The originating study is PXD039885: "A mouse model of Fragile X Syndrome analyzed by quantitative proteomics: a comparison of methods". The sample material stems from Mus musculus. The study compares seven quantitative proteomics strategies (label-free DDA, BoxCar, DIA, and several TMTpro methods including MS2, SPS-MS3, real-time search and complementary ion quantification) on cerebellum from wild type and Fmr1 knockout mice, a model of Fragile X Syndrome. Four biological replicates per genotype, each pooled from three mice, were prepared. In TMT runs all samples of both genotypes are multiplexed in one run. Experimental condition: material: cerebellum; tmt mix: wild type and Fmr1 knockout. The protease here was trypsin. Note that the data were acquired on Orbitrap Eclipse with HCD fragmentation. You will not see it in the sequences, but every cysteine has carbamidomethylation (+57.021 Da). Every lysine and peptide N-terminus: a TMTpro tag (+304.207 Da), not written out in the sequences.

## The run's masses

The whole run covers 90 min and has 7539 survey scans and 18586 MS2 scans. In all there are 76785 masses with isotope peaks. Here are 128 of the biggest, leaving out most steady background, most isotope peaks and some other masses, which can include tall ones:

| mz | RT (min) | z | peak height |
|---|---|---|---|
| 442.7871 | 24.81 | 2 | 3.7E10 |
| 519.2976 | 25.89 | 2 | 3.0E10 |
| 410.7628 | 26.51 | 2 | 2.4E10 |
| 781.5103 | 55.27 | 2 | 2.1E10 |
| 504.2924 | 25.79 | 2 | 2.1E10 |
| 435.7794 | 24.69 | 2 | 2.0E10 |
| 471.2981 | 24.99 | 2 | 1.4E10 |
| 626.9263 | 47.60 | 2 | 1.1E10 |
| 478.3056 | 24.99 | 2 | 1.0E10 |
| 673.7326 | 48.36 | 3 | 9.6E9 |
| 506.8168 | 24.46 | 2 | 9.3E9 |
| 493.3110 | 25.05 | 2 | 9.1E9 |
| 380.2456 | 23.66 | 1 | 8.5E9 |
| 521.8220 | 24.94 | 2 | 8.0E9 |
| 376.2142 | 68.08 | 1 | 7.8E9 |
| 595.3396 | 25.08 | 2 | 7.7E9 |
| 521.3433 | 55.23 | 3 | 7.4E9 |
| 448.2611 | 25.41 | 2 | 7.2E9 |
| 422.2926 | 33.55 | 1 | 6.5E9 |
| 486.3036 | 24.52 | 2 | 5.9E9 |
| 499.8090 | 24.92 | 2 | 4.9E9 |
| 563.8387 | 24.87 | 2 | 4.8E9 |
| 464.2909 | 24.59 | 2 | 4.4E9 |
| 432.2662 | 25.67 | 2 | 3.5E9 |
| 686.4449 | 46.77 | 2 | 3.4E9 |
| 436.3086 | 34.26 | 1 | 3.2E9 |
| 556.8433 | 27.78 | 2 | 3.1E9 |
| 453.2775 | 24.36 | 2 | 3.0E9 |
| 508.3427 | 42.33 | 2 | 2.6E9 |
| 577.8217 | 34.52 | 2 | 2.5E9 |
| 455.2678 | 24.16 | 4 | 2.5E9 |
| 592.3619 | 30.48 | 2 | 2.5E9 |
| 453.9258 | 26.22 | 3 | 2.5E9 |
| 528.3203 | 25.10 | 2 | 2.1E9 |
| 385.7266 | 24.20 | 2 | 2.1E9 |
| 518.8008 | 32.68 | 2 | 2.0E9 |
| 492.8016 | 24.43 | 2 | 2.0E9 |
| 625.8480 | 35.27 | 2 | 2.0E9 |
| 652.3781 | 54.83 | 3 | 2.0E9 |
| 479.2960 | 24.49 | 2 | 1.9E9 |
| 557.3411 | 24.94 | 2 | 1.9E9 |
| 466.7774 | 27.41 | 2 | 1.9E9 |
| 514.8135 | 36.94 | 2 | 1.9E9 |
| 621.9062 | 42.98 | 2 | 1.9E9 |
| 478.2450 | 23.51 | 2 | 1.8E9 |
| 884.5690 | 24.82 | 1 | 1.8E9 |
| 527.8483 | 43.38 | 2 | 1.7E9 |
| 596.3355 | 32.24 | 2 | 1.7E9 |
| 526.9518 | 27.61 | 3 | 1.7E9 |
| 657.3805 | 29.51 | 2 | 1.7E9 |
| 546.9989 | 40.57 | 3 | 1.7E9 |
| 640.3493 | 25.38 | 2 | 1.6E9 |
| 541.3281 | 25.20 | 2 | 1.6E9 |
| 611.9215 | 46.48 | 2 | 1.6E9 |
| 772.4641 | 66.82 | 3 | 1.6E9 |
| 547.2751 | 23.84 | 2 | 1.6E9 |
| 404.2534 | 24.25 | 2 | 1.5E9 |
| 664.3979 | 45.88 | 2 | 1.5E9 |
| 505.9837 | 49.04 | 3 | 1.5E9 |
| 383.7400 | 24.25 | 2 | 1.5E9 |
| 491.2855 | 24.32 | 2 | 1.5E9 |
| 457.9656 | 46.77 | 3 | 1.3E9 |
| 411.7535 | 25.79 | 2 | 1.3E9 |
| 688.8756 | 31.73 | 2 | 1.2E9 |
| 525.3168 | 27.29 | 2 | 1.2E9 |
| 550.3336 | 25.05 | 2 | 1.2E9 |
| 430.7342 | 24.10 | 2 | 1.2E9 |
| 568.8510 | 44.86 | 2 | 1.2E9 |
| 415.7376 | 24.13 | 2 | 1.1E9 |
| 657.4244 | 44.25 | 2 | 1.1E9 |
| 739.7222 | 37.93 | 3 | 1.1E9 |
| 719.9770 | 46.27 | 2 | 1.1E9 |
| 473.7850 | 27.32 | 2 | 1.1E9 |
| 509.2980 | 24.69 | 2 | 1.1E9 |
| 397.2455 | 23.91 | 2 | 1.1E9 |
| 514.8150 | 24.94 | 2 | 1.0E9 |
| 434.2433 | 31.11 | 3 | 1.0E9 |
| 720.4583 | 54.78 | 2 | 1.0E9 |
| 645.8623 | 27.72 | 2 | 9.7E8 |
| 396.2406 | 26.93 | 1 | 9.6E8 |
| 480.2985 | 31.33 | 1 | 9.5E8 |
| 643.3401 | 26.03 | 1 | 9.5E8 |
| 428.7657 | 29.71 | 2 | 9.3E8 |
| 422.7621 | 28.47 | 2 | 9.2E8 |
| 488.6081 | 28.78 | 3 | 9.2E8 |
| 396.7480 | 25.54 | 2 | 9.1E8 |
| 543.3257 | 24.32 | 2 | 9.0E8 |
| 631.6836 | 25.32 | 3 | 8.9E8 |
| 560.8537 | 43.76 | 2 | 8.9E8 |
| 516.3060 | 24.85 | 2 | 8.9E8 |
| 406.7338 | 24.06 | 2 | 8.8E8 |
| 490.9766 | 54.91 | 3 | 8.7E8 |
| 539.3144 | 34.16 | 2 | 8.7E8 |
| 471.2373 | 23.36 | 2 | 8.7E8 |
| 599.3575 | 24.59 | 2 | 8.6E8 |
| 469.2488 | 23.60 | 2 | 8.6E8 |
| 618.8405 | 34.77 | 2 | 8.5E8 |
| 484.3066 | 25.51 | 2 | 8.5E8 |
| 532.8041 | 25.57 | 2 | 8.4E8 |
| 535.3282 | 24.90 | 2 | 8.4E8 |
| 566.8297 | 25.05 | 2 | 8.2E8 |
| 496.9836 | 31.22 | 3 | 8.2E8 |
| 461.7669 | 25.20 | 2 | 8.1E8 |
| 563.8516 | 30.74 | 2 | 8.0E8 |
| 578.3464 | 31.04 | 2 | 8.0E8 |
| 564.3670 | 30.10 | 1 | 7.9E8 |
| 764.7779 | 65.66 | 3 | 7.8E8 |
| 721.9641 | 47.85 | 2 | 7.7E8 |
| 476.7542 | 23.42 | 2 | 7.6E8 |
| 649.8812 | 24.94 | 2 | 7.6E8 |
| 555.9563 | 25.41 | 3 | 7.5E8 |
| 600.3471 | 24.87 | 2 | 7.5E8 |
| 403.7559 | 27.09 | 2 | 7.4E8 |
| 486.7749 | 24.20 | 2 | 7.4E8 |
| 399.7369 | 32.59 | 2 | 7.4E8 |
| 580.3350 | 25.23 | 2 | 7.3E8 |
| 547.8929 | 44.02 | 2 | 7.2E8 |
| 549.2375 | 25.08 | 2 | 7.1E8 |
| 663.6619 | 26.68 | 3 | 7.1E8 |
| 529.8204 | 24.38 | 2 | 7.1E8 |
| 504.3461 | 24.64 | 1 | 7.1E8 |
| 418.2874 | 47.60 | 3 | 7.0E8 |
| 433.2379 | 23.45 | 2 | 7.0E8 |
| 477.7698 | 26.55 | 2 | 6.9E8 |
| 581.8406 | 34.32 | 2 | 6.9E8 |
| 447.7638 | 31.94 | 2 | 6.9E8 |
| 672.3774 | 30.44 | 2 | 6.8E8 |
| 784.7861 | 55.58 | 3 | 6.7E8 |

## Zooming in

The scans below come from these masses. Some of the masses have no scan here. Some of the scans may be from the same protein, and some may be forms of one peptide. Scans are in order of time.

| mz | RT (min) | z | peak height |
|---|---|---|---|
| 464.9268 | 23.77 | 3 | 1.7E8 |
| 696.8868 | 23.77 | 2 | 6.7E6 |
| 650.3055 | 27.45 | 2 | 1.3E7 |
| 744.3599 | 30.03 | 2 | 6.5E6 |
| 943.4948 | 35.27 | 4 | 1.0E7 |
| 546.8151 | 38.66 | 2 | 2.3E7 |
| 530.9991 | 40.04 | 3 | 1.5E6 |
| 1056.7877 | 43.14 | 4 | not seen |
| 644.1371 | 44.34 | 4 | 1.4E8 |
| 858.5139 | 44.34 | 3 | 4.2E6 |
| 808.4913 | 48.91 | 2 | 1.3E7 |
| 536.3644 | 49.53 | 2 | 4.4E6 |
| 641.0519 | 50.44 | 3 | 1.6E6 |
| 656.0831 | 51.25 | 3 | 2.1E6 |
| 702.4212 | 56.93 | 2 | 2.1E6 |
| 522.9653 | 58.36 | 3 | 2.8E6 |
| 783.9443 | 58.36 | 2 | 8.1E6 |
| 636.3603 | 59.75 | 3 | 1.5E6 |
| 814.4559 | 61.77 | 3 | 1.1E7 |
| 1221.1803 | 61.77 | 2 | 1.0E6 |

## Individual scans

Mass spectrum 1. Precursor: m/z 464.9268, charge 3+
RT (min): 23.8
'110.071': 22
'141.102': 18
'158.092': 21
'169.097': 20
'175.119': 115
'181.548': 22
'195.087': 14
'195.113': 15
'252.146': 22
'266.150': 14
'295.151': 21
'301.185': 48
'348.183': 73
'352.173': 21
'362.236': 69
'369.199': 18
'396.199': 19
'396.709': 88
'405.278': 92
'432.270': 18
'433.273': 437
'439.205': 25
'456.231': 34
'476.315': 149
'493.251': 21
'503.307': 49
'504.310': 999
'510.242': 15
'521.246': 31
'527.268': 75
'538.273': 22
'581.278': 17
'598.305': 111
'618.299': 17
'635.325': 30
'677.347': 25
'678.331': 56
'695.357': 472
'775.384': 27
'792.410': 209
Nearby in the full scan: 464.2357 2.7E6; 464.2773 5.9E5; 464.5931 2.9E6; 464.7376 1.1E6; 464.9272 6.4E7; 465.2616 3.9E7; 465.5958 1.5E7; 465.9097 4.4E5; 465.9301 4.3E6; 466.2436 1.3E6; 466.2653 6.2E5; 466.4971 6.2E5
Suggested sequence: GAAPPPAASGHR (secure, 99%)
Source protein: Microtubule-associated protein 1A (Map1a, Q9QYR6)
Identified fragments:
ion	m/z
b3	504.310
y7	695.357
b2	433.273
y8	792.410
a3	476.315
y1	175.119
y6	598.305
a2	405.278
y8++	396.709
y5	527.268
y7++	348.183
b1	362.236
y7-NH3	678.331
y4	456.231
int. PAASGH	521.246
y8-NH3	775.384
y7-H2O	677.347
y4-NH3	439.205
imm. H	110.071
y2-NH3	295.151
y1-NH3	158.092
y3-NH3	352.173
int. AP	169.097
int. AP-CO	141.102
y3	369.199
y6-NH3	581.278
int. PP	195.113
y5-NH3	510.242
int. GH	195.087
int. APP	266.150

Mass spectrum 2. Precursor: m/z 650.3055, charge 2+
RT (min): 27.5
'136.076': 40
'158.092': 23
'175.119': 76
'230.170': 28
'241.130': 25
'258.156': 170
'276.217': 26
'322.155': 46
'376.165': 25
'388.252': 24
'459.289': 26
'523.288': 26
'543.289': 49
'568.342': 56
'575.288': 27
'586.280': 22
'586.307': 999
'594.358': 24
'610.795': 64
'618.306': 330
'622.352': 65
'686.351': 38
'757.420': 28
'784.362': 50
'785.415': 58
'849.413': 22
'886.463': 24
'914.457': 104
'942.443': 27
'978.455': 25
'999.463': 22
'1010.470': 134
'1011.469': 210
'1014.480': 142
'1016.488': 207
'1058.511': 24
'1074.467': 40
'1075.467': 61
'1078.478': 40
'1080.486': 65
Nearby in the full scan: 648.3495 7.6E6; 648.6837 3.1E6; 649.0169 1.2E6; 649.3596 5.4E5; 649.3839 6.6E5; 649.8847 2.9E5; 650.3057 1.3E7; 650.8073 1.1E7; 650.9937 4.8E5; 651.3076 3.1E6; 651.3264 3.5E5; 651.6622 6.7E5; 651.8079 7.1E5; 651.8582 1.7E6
Suggested sequence: M[+15.9949]AYYEM[+15.9949]R (probable, 90%)
Source protein: N-acylneuraminate cytidylyltransferase (Cmas, Q99KK2)
Identified fragments:
ion	m/z
precursor-CH4SO++	618.306
y2-CH4SO	258.156
b5-CH4SO	914.457
y1	175.119
b3-CH4SO	622.352
b4-CH4SO	785.415
y6-CH4SO	784.362
y2	322.155
imm. Y	136.076
b3	686.351
b2-CH4SO	459.289
b2	523.288
b5	978.455
y1-NH3	158.092
b4	849.413

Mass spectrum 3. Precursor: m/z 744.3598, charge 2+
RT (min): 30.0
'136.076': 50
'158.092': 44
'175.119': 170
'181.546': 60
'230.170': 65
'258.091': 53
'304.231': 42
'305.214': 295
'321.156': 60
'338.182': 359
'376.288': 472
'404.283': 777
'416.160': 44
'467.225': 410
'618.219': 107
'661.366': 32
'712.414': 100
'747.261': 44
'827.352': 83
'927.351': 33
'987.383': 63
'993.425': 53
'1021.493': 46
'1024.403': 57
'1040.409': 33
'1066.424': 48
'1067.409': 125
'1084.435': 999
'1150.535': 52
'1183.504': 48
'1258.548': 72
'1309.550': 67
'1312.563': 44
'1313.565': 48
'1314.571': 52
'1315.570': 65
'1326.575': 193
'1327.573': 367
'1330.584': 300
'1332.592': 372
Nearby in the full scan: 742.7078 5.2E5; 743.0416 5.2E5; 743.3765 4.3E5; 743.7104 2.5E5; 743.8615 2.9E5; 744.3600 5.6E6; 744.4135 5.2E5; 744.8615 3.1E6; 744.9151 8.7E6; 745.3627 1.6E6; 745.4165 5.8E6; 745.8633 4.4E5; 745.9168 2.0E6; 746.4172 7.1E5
Suggested sequence: VPCGTSDEYR (secure, 99%)
Source protein: AP-3 complex subunit beta-2 (Ap3b2, Q9JME5)
Identified fragments:
ion	m/z
y9	1084.435
b1	404.283
a1	376.288
y3	467.225
y2	338.182
intact tag	305.214
y1	175.119
y9-NH3	1067.409
int. PCGTSD	618.219
y7	827.352
y8	987.383
y2-NH3	321.156
int. PC	258.091
b8	1150.535
imm. Y	136.076
y9-H2O	1066.424
b7	1021.493
y1-NH3	158.092
int. PCGT	416.160
b3	661.366

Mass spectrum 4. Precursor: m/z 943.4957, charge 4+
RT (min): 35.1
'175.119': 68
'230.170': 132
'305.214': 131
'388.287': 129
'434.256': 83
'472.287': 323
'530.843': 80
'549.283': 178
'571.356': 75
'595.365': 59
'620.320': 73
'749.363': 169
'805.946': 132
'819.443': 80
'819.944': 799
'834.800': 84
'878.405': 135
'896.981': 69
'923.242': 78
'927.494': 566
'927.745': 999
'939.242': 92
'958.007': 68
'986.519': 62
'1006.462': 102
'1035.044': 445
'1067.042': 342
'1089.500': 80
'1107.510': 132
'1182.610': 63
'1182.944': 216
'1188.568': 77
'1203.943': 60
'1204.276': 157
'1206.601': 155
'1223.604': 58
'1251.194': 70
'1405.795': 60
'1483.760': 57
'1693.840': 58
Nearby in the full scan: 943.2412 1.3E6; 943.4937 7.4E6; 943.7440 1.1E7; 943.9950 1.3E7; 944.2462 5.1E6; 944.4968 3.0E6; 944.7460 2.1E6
Suggested sequence: EDAEEQTVKPGPEEAM[+15.9949]SEEGKVPLSR (secure, 99%)
Source protein: Microtubule-associated protein 1A (Map1a, Q9QYR6)
Identified fragments:
ion	m/z
precursor-CH4SO++++ isotope	927.745
b9++	819.944
precursor-CH4SO++++	927.494
y17-CH4SO++	1035.044
y17++	1067.042
y4	472.287
b2	549.283
b4	749.363
b5	878.405
b7	1107.510
intact tag	305.214
b6	1006.462
precursor-NH3++++	939.242
b1	434.256
b7-H2O	1089.500
y7++	530.843
b8-H2O	1188.568
y5	571.356
b3	620.320
b11++	896.981
y1	175.119
y10	1405.795
y8++	595.365

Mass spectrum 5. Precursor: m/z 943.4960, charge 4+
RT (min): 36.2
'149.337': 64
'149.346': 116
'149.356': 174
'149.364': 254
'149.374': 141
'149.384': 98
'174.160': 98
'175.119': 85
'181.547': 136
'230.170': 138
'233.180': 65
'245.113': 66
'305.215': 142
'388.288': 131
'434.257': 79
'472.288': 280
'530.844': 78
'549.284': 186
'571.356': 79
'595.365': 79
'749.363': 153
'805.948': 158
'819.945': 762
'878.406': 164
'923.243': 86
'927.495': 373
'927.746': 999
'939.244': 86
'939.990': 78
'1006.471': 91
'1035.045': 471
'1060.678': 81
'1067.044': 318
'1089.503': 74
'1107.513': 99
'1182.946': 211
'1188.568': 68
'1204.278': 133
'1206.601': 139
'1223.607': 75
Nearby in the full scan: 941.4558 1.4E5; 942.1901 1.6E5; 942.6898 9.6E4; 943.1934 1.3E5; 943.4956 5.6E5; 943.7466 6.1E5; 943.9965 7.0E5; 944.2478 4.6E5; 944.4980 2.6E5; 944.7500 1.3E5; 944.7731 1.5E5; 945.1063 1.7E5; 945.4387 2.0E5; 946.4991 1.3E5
The same precursor as scan 4. Shared peaks include that scan's b7, b9++, y1, y4, y5, y7++, y8++ and y17++.
Suggested sequence: EDAEEQTVKPGPEEAM[+15.9949]SEEGKVPLSR (secure, 99%)
Source protein: Microtubule-associated protein 1A (Map1a, Q9QYR6)
Identified fragments:
ion	m/z
precursor-CH4SO++++ isotope	927.746
b9++	819.945
y17-CH4SO++	1035.045
precursor-CH4SO++++	927.495
y17++	1067.044
y4	472.288
b2	549.284
b5	878.406
b4	749.363
intact tag	305.215
b7	1107.513
b6	1006.471
precursor-NH3++++	939.244
y1	175.119
y7	1060.678
b1	434.257
y8++	595.365
y5	571.356
y7++	530.844
b7-H2O	1089.503
b8-H2O	1188.568

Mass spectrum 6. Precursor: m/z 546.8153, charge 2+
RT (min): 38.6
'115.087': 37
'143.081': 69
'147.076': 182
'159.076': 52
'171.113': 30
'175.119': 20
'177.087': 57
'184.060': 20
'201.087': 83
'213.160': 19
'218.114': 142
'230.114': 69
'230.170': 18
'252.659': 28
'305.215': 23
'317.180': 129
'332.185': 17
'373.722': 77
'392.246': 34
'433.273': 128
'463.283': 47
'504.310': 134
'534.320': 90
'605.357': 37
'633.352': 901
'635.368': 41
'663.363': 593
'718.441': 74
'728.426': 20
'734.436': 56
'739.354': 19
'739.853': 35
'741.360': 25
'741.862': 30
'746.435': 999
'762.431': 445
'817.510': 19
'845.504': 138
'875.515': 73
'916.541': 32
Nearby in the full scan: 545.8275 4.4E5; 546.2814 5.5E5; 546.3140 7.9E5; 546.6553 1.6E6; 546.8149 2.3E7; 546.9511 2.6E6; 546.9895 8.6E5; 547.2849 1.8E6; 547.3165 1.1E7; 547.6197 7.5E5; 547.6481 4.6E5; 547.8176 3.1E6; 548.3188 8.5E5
Suggested sequence: QAELVAAS (secure, 99%)
Source protein: Charged multivesicular body protein 6 (Chmp6, P0C0A3)
Identified fragments:
ion	m/z
b4	746.435
b3	633.352
b5	845.504
b2	504.310
b1	433.273
int. AE	201.087
a4	718.441
y3-H2O	230.114
int. AA	143.081
y2	177.087
y2-H2O	159.076
a3	605.357
int. AA-CO	115.087
b6	916.541
int. VA	171.113
intact tag	305.215
b4-H2O	728.426
int. LV	213.160
a5	817.510

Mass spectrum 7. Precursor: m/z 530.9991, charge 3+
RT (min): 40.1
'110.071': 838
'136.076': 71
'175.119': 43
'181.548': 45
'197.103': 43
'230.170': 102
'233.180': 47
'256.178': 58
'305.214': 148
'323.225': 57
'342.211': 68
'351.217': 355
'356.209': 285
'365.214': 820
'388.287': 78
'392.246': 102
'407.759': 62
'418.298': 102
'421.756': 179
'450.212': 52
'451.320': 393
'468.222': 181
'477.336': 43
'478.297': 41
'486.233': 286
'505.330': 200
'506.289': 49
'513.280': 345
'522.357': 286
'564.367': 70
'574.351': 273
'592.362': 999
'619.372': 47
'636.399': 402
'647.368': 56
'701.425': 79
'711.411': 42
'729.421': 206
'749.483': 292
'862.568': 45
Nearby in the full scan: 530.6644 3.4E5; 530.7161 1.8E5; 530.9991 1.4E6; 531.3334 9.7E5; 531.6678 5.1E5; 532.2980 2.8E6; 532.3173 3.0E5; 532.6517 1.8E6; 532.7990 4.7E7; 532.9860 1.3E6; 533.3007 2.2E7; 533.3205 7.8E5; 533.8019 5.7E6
Suggested sequence: SLSHLLNAK (secure, 99%)
Source protein: AP-3 complex subunit beta-2 (Ap3b2, Q9JME5)
Identified fragments:
ion	m/z
b3	592.362
imm. H	110.071
b4++	365.214
y3	636.399
y1	451.320
y4	749.483
y2	522.357
b4-H2O++	356.209
b3-H2O	574.351
b4	729.421
b2	505.330
b5++	421.756
intact tag	305.214
b1	392.246
a4	701.425
a3	564.367
y3-NH3	619.372
y5	862.568
a2	477.336
b4-H2O	711.411
b6++	478.297

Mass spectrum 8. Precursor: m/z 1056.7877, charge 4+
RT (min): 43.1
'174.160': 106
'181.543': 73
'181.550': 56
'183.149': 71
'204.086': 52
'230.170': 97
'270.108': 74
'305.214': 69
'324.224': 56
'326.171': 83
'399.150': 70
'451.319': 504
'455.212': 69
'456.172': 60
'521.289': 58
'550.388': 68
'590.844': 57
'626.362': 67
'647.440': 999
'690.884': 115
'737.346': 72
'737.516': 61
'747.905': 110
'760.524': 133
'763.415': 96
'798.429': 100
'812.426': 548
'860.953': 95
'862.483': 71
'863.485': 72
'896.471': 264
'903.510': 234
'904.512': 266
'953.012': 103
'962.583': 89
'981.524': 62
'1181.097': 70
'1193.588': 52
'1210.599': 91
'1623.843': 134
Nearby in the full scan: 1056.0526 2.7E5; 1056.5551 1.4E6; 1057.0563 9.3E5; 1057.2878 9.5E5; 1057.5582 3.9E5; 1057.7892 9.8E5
Suggested sequence: TAWEVRAVYQDLQPVGSGAYGAVCSAVDSRTGN[+0.9840]K picked at isotope +2 (uncertain, 55%)
Source protein: Mitogen-activated protein kinase 12 (Mapk12, O08911), if the peptide is right
Identified fragments:
ion	m/z
b11++	812.426
y1	451.319
b11	1623.843
b9++	690.884
y5-NH3	863.485
intact tag	305.214
b14++	981.524

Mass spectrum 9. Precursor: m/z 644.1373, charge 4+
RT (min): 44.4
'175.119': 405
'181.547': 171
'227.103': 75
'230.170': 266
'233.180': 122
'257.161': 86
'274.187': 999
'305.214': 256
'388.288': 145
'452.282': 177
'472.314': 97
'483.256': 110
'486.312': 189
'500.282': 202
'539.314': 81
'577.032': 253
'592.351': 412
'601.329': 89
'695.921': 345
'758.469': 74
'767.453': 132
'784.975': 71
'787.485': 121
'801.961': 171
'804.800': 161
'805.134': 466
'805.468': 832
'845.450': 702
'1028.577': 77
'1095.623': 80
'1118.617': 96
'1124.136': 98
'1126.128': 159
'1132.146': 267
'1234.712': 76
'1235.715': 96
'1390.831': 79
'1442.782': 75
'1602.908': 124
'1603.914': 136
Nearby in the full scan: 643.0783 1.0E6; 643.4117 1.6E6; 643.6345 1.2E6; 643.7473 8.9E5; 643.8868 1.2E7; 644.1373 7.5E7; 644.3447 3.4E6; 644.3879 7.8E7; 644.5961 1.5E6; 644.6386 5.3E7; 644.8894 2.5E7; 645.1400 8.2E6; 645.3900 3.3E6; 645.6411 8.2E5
Suggested sequence: FSKPDLKPFTPEVR (secure, 99%)
Source protein: Microtubule-associated protein 1A (Map1a, Q9QYR6)
Identified fragments:
ion	m/z
y2	274.187
y7	845.450
b5++	592.351
y1	175.119
y9++	695.921
intact tag	305.214
b7+++	577.032
y4	500.282
b3++	486.312
b1	452.282
y11++	801.961
y11 isotope	1603.914
b12+++	767.453
y11	1602.908
y4-NH3	483.256
y5	601.329
y2-NH3	257.161
b2	539.314
y9	1390.831
int. PE	227.103
int. KPDL	758.469

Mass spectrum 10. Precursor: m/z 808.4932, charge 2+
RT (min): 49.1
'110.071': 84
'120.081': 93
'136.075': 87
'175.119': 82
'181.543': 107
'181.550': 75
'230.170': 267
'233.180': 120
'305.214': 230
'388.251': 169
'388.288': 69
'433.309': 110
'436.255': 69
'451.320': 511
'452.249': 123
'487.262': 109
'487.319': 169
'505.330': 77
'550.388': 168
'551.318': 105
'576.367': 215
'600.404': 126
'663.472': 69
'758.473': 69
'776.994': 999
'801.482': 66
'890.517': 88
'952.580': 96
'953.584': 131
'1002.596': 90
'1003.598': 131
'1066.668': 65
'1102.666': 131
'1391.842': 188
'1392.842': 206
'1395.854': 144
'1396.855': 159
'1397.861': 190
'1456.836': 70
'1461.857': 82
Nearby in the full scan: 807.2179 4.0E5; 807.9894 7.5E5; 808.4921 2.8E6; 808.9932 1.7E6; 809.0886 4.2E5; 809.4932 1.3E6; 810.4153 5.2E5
Suggested sequence: M[+15.9949]VIGTMLVK (secure, 99%)
Source protein: AP-3 complex subunit beta-2 (Ap3b2, Q9JME5)
Identified fragments:
ion	m/z
y1	451.320
intact tag	305.214
b2-CH4SO	487.319
y2	550.388
b3-CH4SO	600.404
b1	452.249
y1-H2O	433.309
b2	551.318
y6	952.580
b7-CH4SO	1002.596
y3	663.472
b5-CH4SO	758.473

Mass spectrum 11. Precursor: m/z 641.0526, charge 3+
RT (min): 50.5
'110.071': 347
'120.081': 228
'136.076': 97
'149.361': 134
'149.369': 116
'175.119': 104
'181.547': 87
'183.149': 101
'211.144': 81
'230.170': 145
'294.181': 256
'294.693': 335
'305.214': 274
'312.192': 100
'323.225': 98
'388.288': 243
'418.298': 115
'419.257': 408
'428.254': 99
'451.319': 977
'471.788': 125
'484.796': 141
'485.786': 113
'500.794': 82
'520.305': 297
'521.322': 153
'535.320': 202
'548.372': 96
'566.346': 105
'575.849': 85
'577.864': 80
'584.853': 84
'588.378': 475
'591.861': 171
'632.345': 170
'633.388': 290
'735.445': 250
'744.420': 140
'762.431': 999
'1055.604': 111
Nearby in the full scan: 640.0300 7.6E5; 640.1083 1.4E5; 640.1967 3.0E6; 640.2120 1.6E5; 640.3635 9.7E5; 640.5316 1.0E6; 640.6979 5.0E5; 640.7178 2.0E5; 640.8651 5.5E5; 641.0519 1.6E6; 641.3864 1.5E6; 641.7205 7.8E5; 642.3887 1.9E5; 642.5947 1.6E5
Suggested sequence: NTIEPLTLFHK (secure, 99%)
Source protein: Microtubule-associated protein 1A (Map1a, Q9QYR6)
Identified fragments:
ion	m/z
b4	762.431
y1	451.319
y2	588.378
b1	419.257
imm. H	110.071
y2++	294.693
b2	520.305
b3	633.388
intact tag	305.214
int. PLT-H2O	294.181
y3	735.445
imm. F	120.081
b4-H2O	744.420
b7-H2O	1055.604
int. PL-CO	183.149
int. PLT	312.192
int. PL	211.144

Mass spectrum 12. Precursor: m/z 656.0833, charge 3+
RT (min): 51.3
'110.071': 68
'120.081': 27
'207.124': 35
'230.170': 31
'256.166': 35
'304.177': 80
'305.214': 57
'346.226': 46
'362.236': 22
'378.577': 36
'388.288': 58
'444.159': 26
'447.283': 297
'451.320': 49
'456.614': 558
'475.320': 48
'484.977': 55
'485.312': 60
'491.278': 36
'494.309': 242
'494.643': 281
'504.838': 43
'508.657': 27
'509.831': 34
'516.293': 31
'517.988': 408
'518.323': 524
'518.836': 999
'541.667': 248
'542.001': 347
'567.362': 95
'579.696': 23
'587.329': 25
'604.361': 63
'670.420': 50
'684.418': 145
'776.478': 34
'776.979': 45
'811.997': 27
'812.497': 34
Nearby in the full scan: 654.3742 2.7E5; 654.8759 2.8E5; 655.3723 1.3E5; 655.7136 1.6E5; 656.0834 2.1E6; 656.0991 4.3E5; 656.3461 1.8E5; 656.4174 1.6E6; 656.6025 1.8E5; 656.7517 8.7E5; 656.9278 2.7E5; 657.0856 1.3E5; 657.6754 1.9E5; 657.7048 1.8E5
Suggested sequence: GLEKPPHLAALVL (secure, 99%)
Source protein: N-acylneuraminate cytidylyltransferase (Cmas, Q99KK2)
Identified fragments:
ion	m/z
b4++	518.836
b7++	684.418
b5++	567.362
imm. H	110.071
b3	604.361
intact tag	305.214
b2	475.320
b9++ isotope	776.979
int. LAA	256.166
b9++	776.478
b10++ isotope	812.497
b4-H2O++	509.831
int. PPHLA	516.293
b10++	811.997
int. PPHLAA	587.329
b1	362.236

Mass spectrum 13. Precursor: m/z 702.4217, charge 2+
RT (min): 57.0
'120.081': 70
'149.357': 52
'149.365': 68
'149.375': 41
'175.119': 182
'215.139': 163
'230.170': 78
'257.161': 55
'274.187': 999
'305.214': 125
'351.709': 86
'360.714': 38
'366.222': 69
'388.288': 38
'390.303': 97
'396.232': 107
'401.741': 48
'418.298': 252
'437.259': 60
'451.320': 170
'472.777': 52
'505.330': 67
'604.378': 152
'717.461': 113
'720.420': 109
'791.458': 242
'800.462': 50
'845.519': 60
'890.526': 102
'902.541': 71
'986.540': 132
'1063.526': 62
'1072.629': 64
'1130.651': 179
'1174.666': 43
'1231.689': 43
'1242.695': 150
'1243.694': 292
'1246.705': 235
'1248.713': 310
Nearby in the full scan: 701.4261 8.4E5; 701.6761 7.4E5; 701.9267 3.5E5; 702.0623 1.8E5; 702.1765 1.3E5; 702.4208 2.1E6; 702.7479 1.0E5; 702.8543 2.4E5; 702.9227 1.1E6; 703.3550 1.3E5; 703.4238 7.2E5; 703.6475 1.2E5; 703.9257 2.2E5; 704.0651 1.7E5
Suggested sequence: LWLQGIDVR (secure, 99%)
Source protein: Receptor-type tyrosine-protein phosphatase mu (Ptprm, P28828)
Identified fragments:
ion	m/z
y2	274.187
b1	418.298
y1	175.119
b7	1130.651
b2	604.378
y8	986.540
intact tag	305.214
b3	717.461
a1	390.303
b5	902.541
b4	845.519
y2-NH3	257.161
y7	800.462

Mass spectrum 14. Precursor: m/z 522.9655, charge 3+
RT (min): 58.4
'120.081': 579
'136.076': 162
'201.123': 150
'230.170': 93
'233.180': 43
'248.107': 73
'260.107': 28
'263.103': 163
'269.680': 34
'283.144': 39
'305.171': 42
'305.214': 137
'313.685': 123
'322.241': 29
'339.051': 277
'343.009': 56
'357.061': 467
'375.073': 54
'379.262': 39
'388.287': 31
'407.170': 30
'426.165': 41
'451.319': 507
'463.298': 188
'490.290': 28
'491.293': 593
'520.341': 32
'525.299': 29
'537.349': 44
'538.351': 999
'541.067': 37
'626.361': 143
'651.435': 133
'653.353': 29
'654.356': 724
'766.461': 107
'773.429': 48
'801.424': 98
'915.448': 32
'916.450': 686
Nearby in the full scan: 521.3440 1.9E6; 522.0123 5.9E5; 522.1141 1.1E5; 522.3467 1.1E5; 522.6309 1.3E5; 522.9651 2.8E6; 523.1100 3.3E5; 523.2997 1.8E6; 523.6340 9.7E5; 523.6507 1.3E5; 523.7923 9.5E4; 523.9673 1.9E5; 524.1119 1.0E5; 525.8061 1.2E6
Suggested sequence: WYFDLSK (secure, 99%)
Source protein: Amyloid beta precursor like protein 2 (Cdebp, Q61482)
Identified fragments:
ion	m/z
y2	538.351
b2	654.356
b4	916.450
b1	491.293
imm. F	120.081
y1	451.319
a1	463.298
int. FD	263.103
imm. Y	136.076
int. LS	201.123
a2	626.361
intact tag	305.214
y3	651.435
y4	766.461
b3	801.424
a3	773.429
int. YFD	426.165
y2++	269.680
y2-H2O	520.341

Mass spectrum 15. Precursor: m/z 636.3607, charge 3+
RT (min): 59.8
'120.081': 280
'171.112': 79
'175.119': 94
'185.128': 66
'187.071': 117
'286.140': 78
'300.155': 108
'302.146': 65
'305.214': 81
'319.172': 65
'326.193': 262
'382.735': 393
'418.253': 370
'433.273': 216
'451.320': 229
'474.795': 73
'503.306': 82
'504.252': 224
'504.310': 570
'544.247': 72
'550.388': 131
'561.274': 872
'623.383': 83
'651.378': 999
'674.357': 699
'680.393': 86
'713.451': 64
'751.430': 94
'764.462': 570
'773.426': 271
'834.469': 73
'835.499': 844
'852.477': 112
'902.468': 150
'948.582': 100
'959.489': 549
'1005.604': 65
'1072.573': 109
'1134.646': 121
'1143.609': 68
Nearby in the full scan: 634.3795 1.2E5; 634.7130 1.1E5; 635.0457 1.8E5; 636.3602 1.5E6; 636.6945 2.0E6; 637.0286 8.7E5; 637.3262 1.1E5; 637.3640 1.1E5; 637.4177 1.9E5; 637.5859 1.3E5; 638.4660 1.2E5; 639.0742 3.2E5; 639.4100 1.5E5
Suggested sequence: QAFLALGEVIGGQGSR (secure, 99%)
Source protein: Copine-9 (Cpne9, Q1RLL3)
Identified fragments:
ion	m/z
b3	651.378
y6	561.274
b5	835.499
y7	674.357
b2	504.310
b4	764.462
y10	959.489
imm. F	120.081
y8	773.426
y5	504.252
b1	433.273
y9	902.468
b8	1134.646
int. GE	187.071
y11	1072.573
int. LGE	300.155
b6	948.582
y1	175.119
a3	623.383
intact tag	305.214
int. LG	171.112
int. GEV	286.140
y6-NH3	544.247
y12	1143.609
int. LA	185.128
b7	1005.604
y3-NH3	302.146
y3	319.172

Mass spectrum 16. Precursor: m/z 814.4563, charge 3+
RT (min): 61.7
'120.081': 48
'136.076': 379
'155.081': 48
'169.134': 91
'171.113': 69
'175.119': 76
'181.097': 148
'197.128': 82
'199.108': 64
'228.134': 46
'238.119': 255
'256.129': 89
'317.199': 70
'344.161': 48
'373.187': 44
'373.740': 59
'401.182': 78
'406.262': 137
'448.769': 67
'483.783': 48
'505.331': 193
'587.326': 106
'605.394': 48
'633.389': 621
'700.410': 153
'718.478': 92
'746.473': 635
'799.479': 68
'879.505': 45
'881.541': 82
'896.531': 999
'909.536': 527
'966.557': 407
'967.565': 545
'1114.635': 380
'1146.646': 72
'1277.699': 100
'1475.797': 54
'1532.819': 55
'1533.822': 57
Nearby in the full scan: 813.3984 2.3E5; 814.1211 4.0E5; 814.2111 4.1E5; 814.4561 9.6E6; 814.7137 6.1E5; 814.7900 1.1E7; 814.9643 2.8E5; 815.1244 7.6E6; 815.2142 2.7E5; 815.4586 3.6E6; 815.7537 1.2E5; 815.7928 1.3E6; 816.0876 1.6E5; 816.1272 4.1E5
Suggested sequence: TVQLYGPTYFAPVINQVAR (secure, 99%)
Source protein: Copine-9 (Cpne9, Q1RLL3)
Identified fragments:
ion	m/z
y8	896.531
b4	746.473
b3	633.389
y9	967.565
b5	909.536
b6	966.557
y10	1114.635
imm. Y	136.076
int. GPT-H2O	238.119
b2	505.331
y6	700.410
int. PT-H2O	181.097
b1	406.262
y5	587.326
y11	1277.699
a4	718.478
int. PV-CO	169.134
int. GPT	256.129
a5	881.541
int. PV	197.128
y1	175.119
b8-H2O	1146.646
int. VA	171.113
y7	799.479
y8++	448.769
int. PT	199.108
y14 isotope	1533.822
y14	1532.819
y13	1475.797
int. GP	155.081
a3	605.394
imm. F	120.081
int. VQ	228.134
y8-NH3	879.505

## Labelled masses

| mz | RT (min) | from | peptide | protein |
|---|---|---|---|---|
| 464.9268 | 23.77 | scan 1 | GAAPPPAASGHR | Map1a |
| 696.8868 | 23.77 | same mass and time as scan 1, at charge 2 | GAAPPPAASGHR | Map1a |
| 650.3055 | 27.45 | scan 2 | M[+15.9949]AYYEM[+15.9949]R | Cmas |
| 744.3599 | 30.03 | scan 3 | VPCGTSDEYR | Ap3b2 |
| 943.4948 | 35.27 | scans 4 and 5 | EDAEEQTVKPGPEEAM[+15.9949]SEEGKVPLSR | Map1a |
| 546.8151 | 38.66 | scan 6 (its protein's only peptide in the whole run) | QAELVAAS | Chmp6 (rests on one peptide) |
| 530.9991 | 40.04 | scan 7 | SLSHLLNAK | Ap3b2 |
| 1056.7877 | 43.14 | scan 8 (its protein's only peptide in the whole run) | TAWEVRAVYQDLQPVGSGAYGAVCSAVDSRTGN[+0.9840]K picked at isotope +2 (uncertain) | Mapk12, if the peptide is right (rests on one peptide) |
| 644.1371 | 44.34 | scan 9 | FSKPDLKPFTPEVR | Map1a |
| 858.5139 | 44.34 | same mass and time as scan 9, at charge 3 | FSKPDLKPFTPEVR | Map1a |
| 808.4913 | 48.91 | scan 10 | M[+15.9949]VIGTMLVK | Ap3b2 |
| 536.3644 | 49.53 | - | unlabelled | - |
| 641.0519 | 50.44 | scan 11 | NTIEPLTLFHK | Map1a |
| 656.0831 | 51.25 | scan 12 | GLEKPPHLAALVL | Cmas |
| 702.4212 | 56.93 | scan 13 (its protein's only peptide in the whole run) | LWLQGIDVR | Ptprm (rests on one peptide) |
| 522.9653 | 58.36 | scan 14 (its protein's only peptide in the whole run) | WYFDLSK | Cdebp (rests on one peptide) |
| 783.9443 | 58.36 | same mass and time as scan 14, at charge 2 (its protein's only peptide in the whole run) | WYFDLSK | Cdebp (rests on one peptide) |
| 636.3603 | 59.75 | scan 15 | QAFLALGEVIGGQGSR | Cpne9 |
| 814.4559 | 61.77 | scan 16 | TVQLYGPTYFAPVINQVAR | Cpne9 |
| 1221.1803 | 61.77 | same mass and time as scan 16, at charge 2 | TVQLYGPTYFAPVINQVAR | Cpne9 |

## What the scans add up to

- Scans 1, 4, 5, 9 and 11: 4 peptides of Microtubule-associated protein 1A (Map1a, Q9QYR6). These scans cover residues 182-192, 459-472, 510-521 and 1036-1061 of its 2776 residues.
- Scans 2 and 12: 2 peptides of N-acylneuraminate cytidylyltransferase (Cmas, Q99KK2). These scans cover residues 36-48 and 233-239 of its 432 residues.
- Scans 3, 7 and 10: 3 peptides of AP-3 complex subunit beta-2 (Ap3b2, Q9JME5). These scans cover residues 626-634, 1024-1033 and 1066-1074 of its 1082 residues.
- Scans 15 and 16: 2 peptides of Copine-9 (Cpne9, Q1RLL3). These scans cover residues 105-120 and 396-414 of its 553 residues.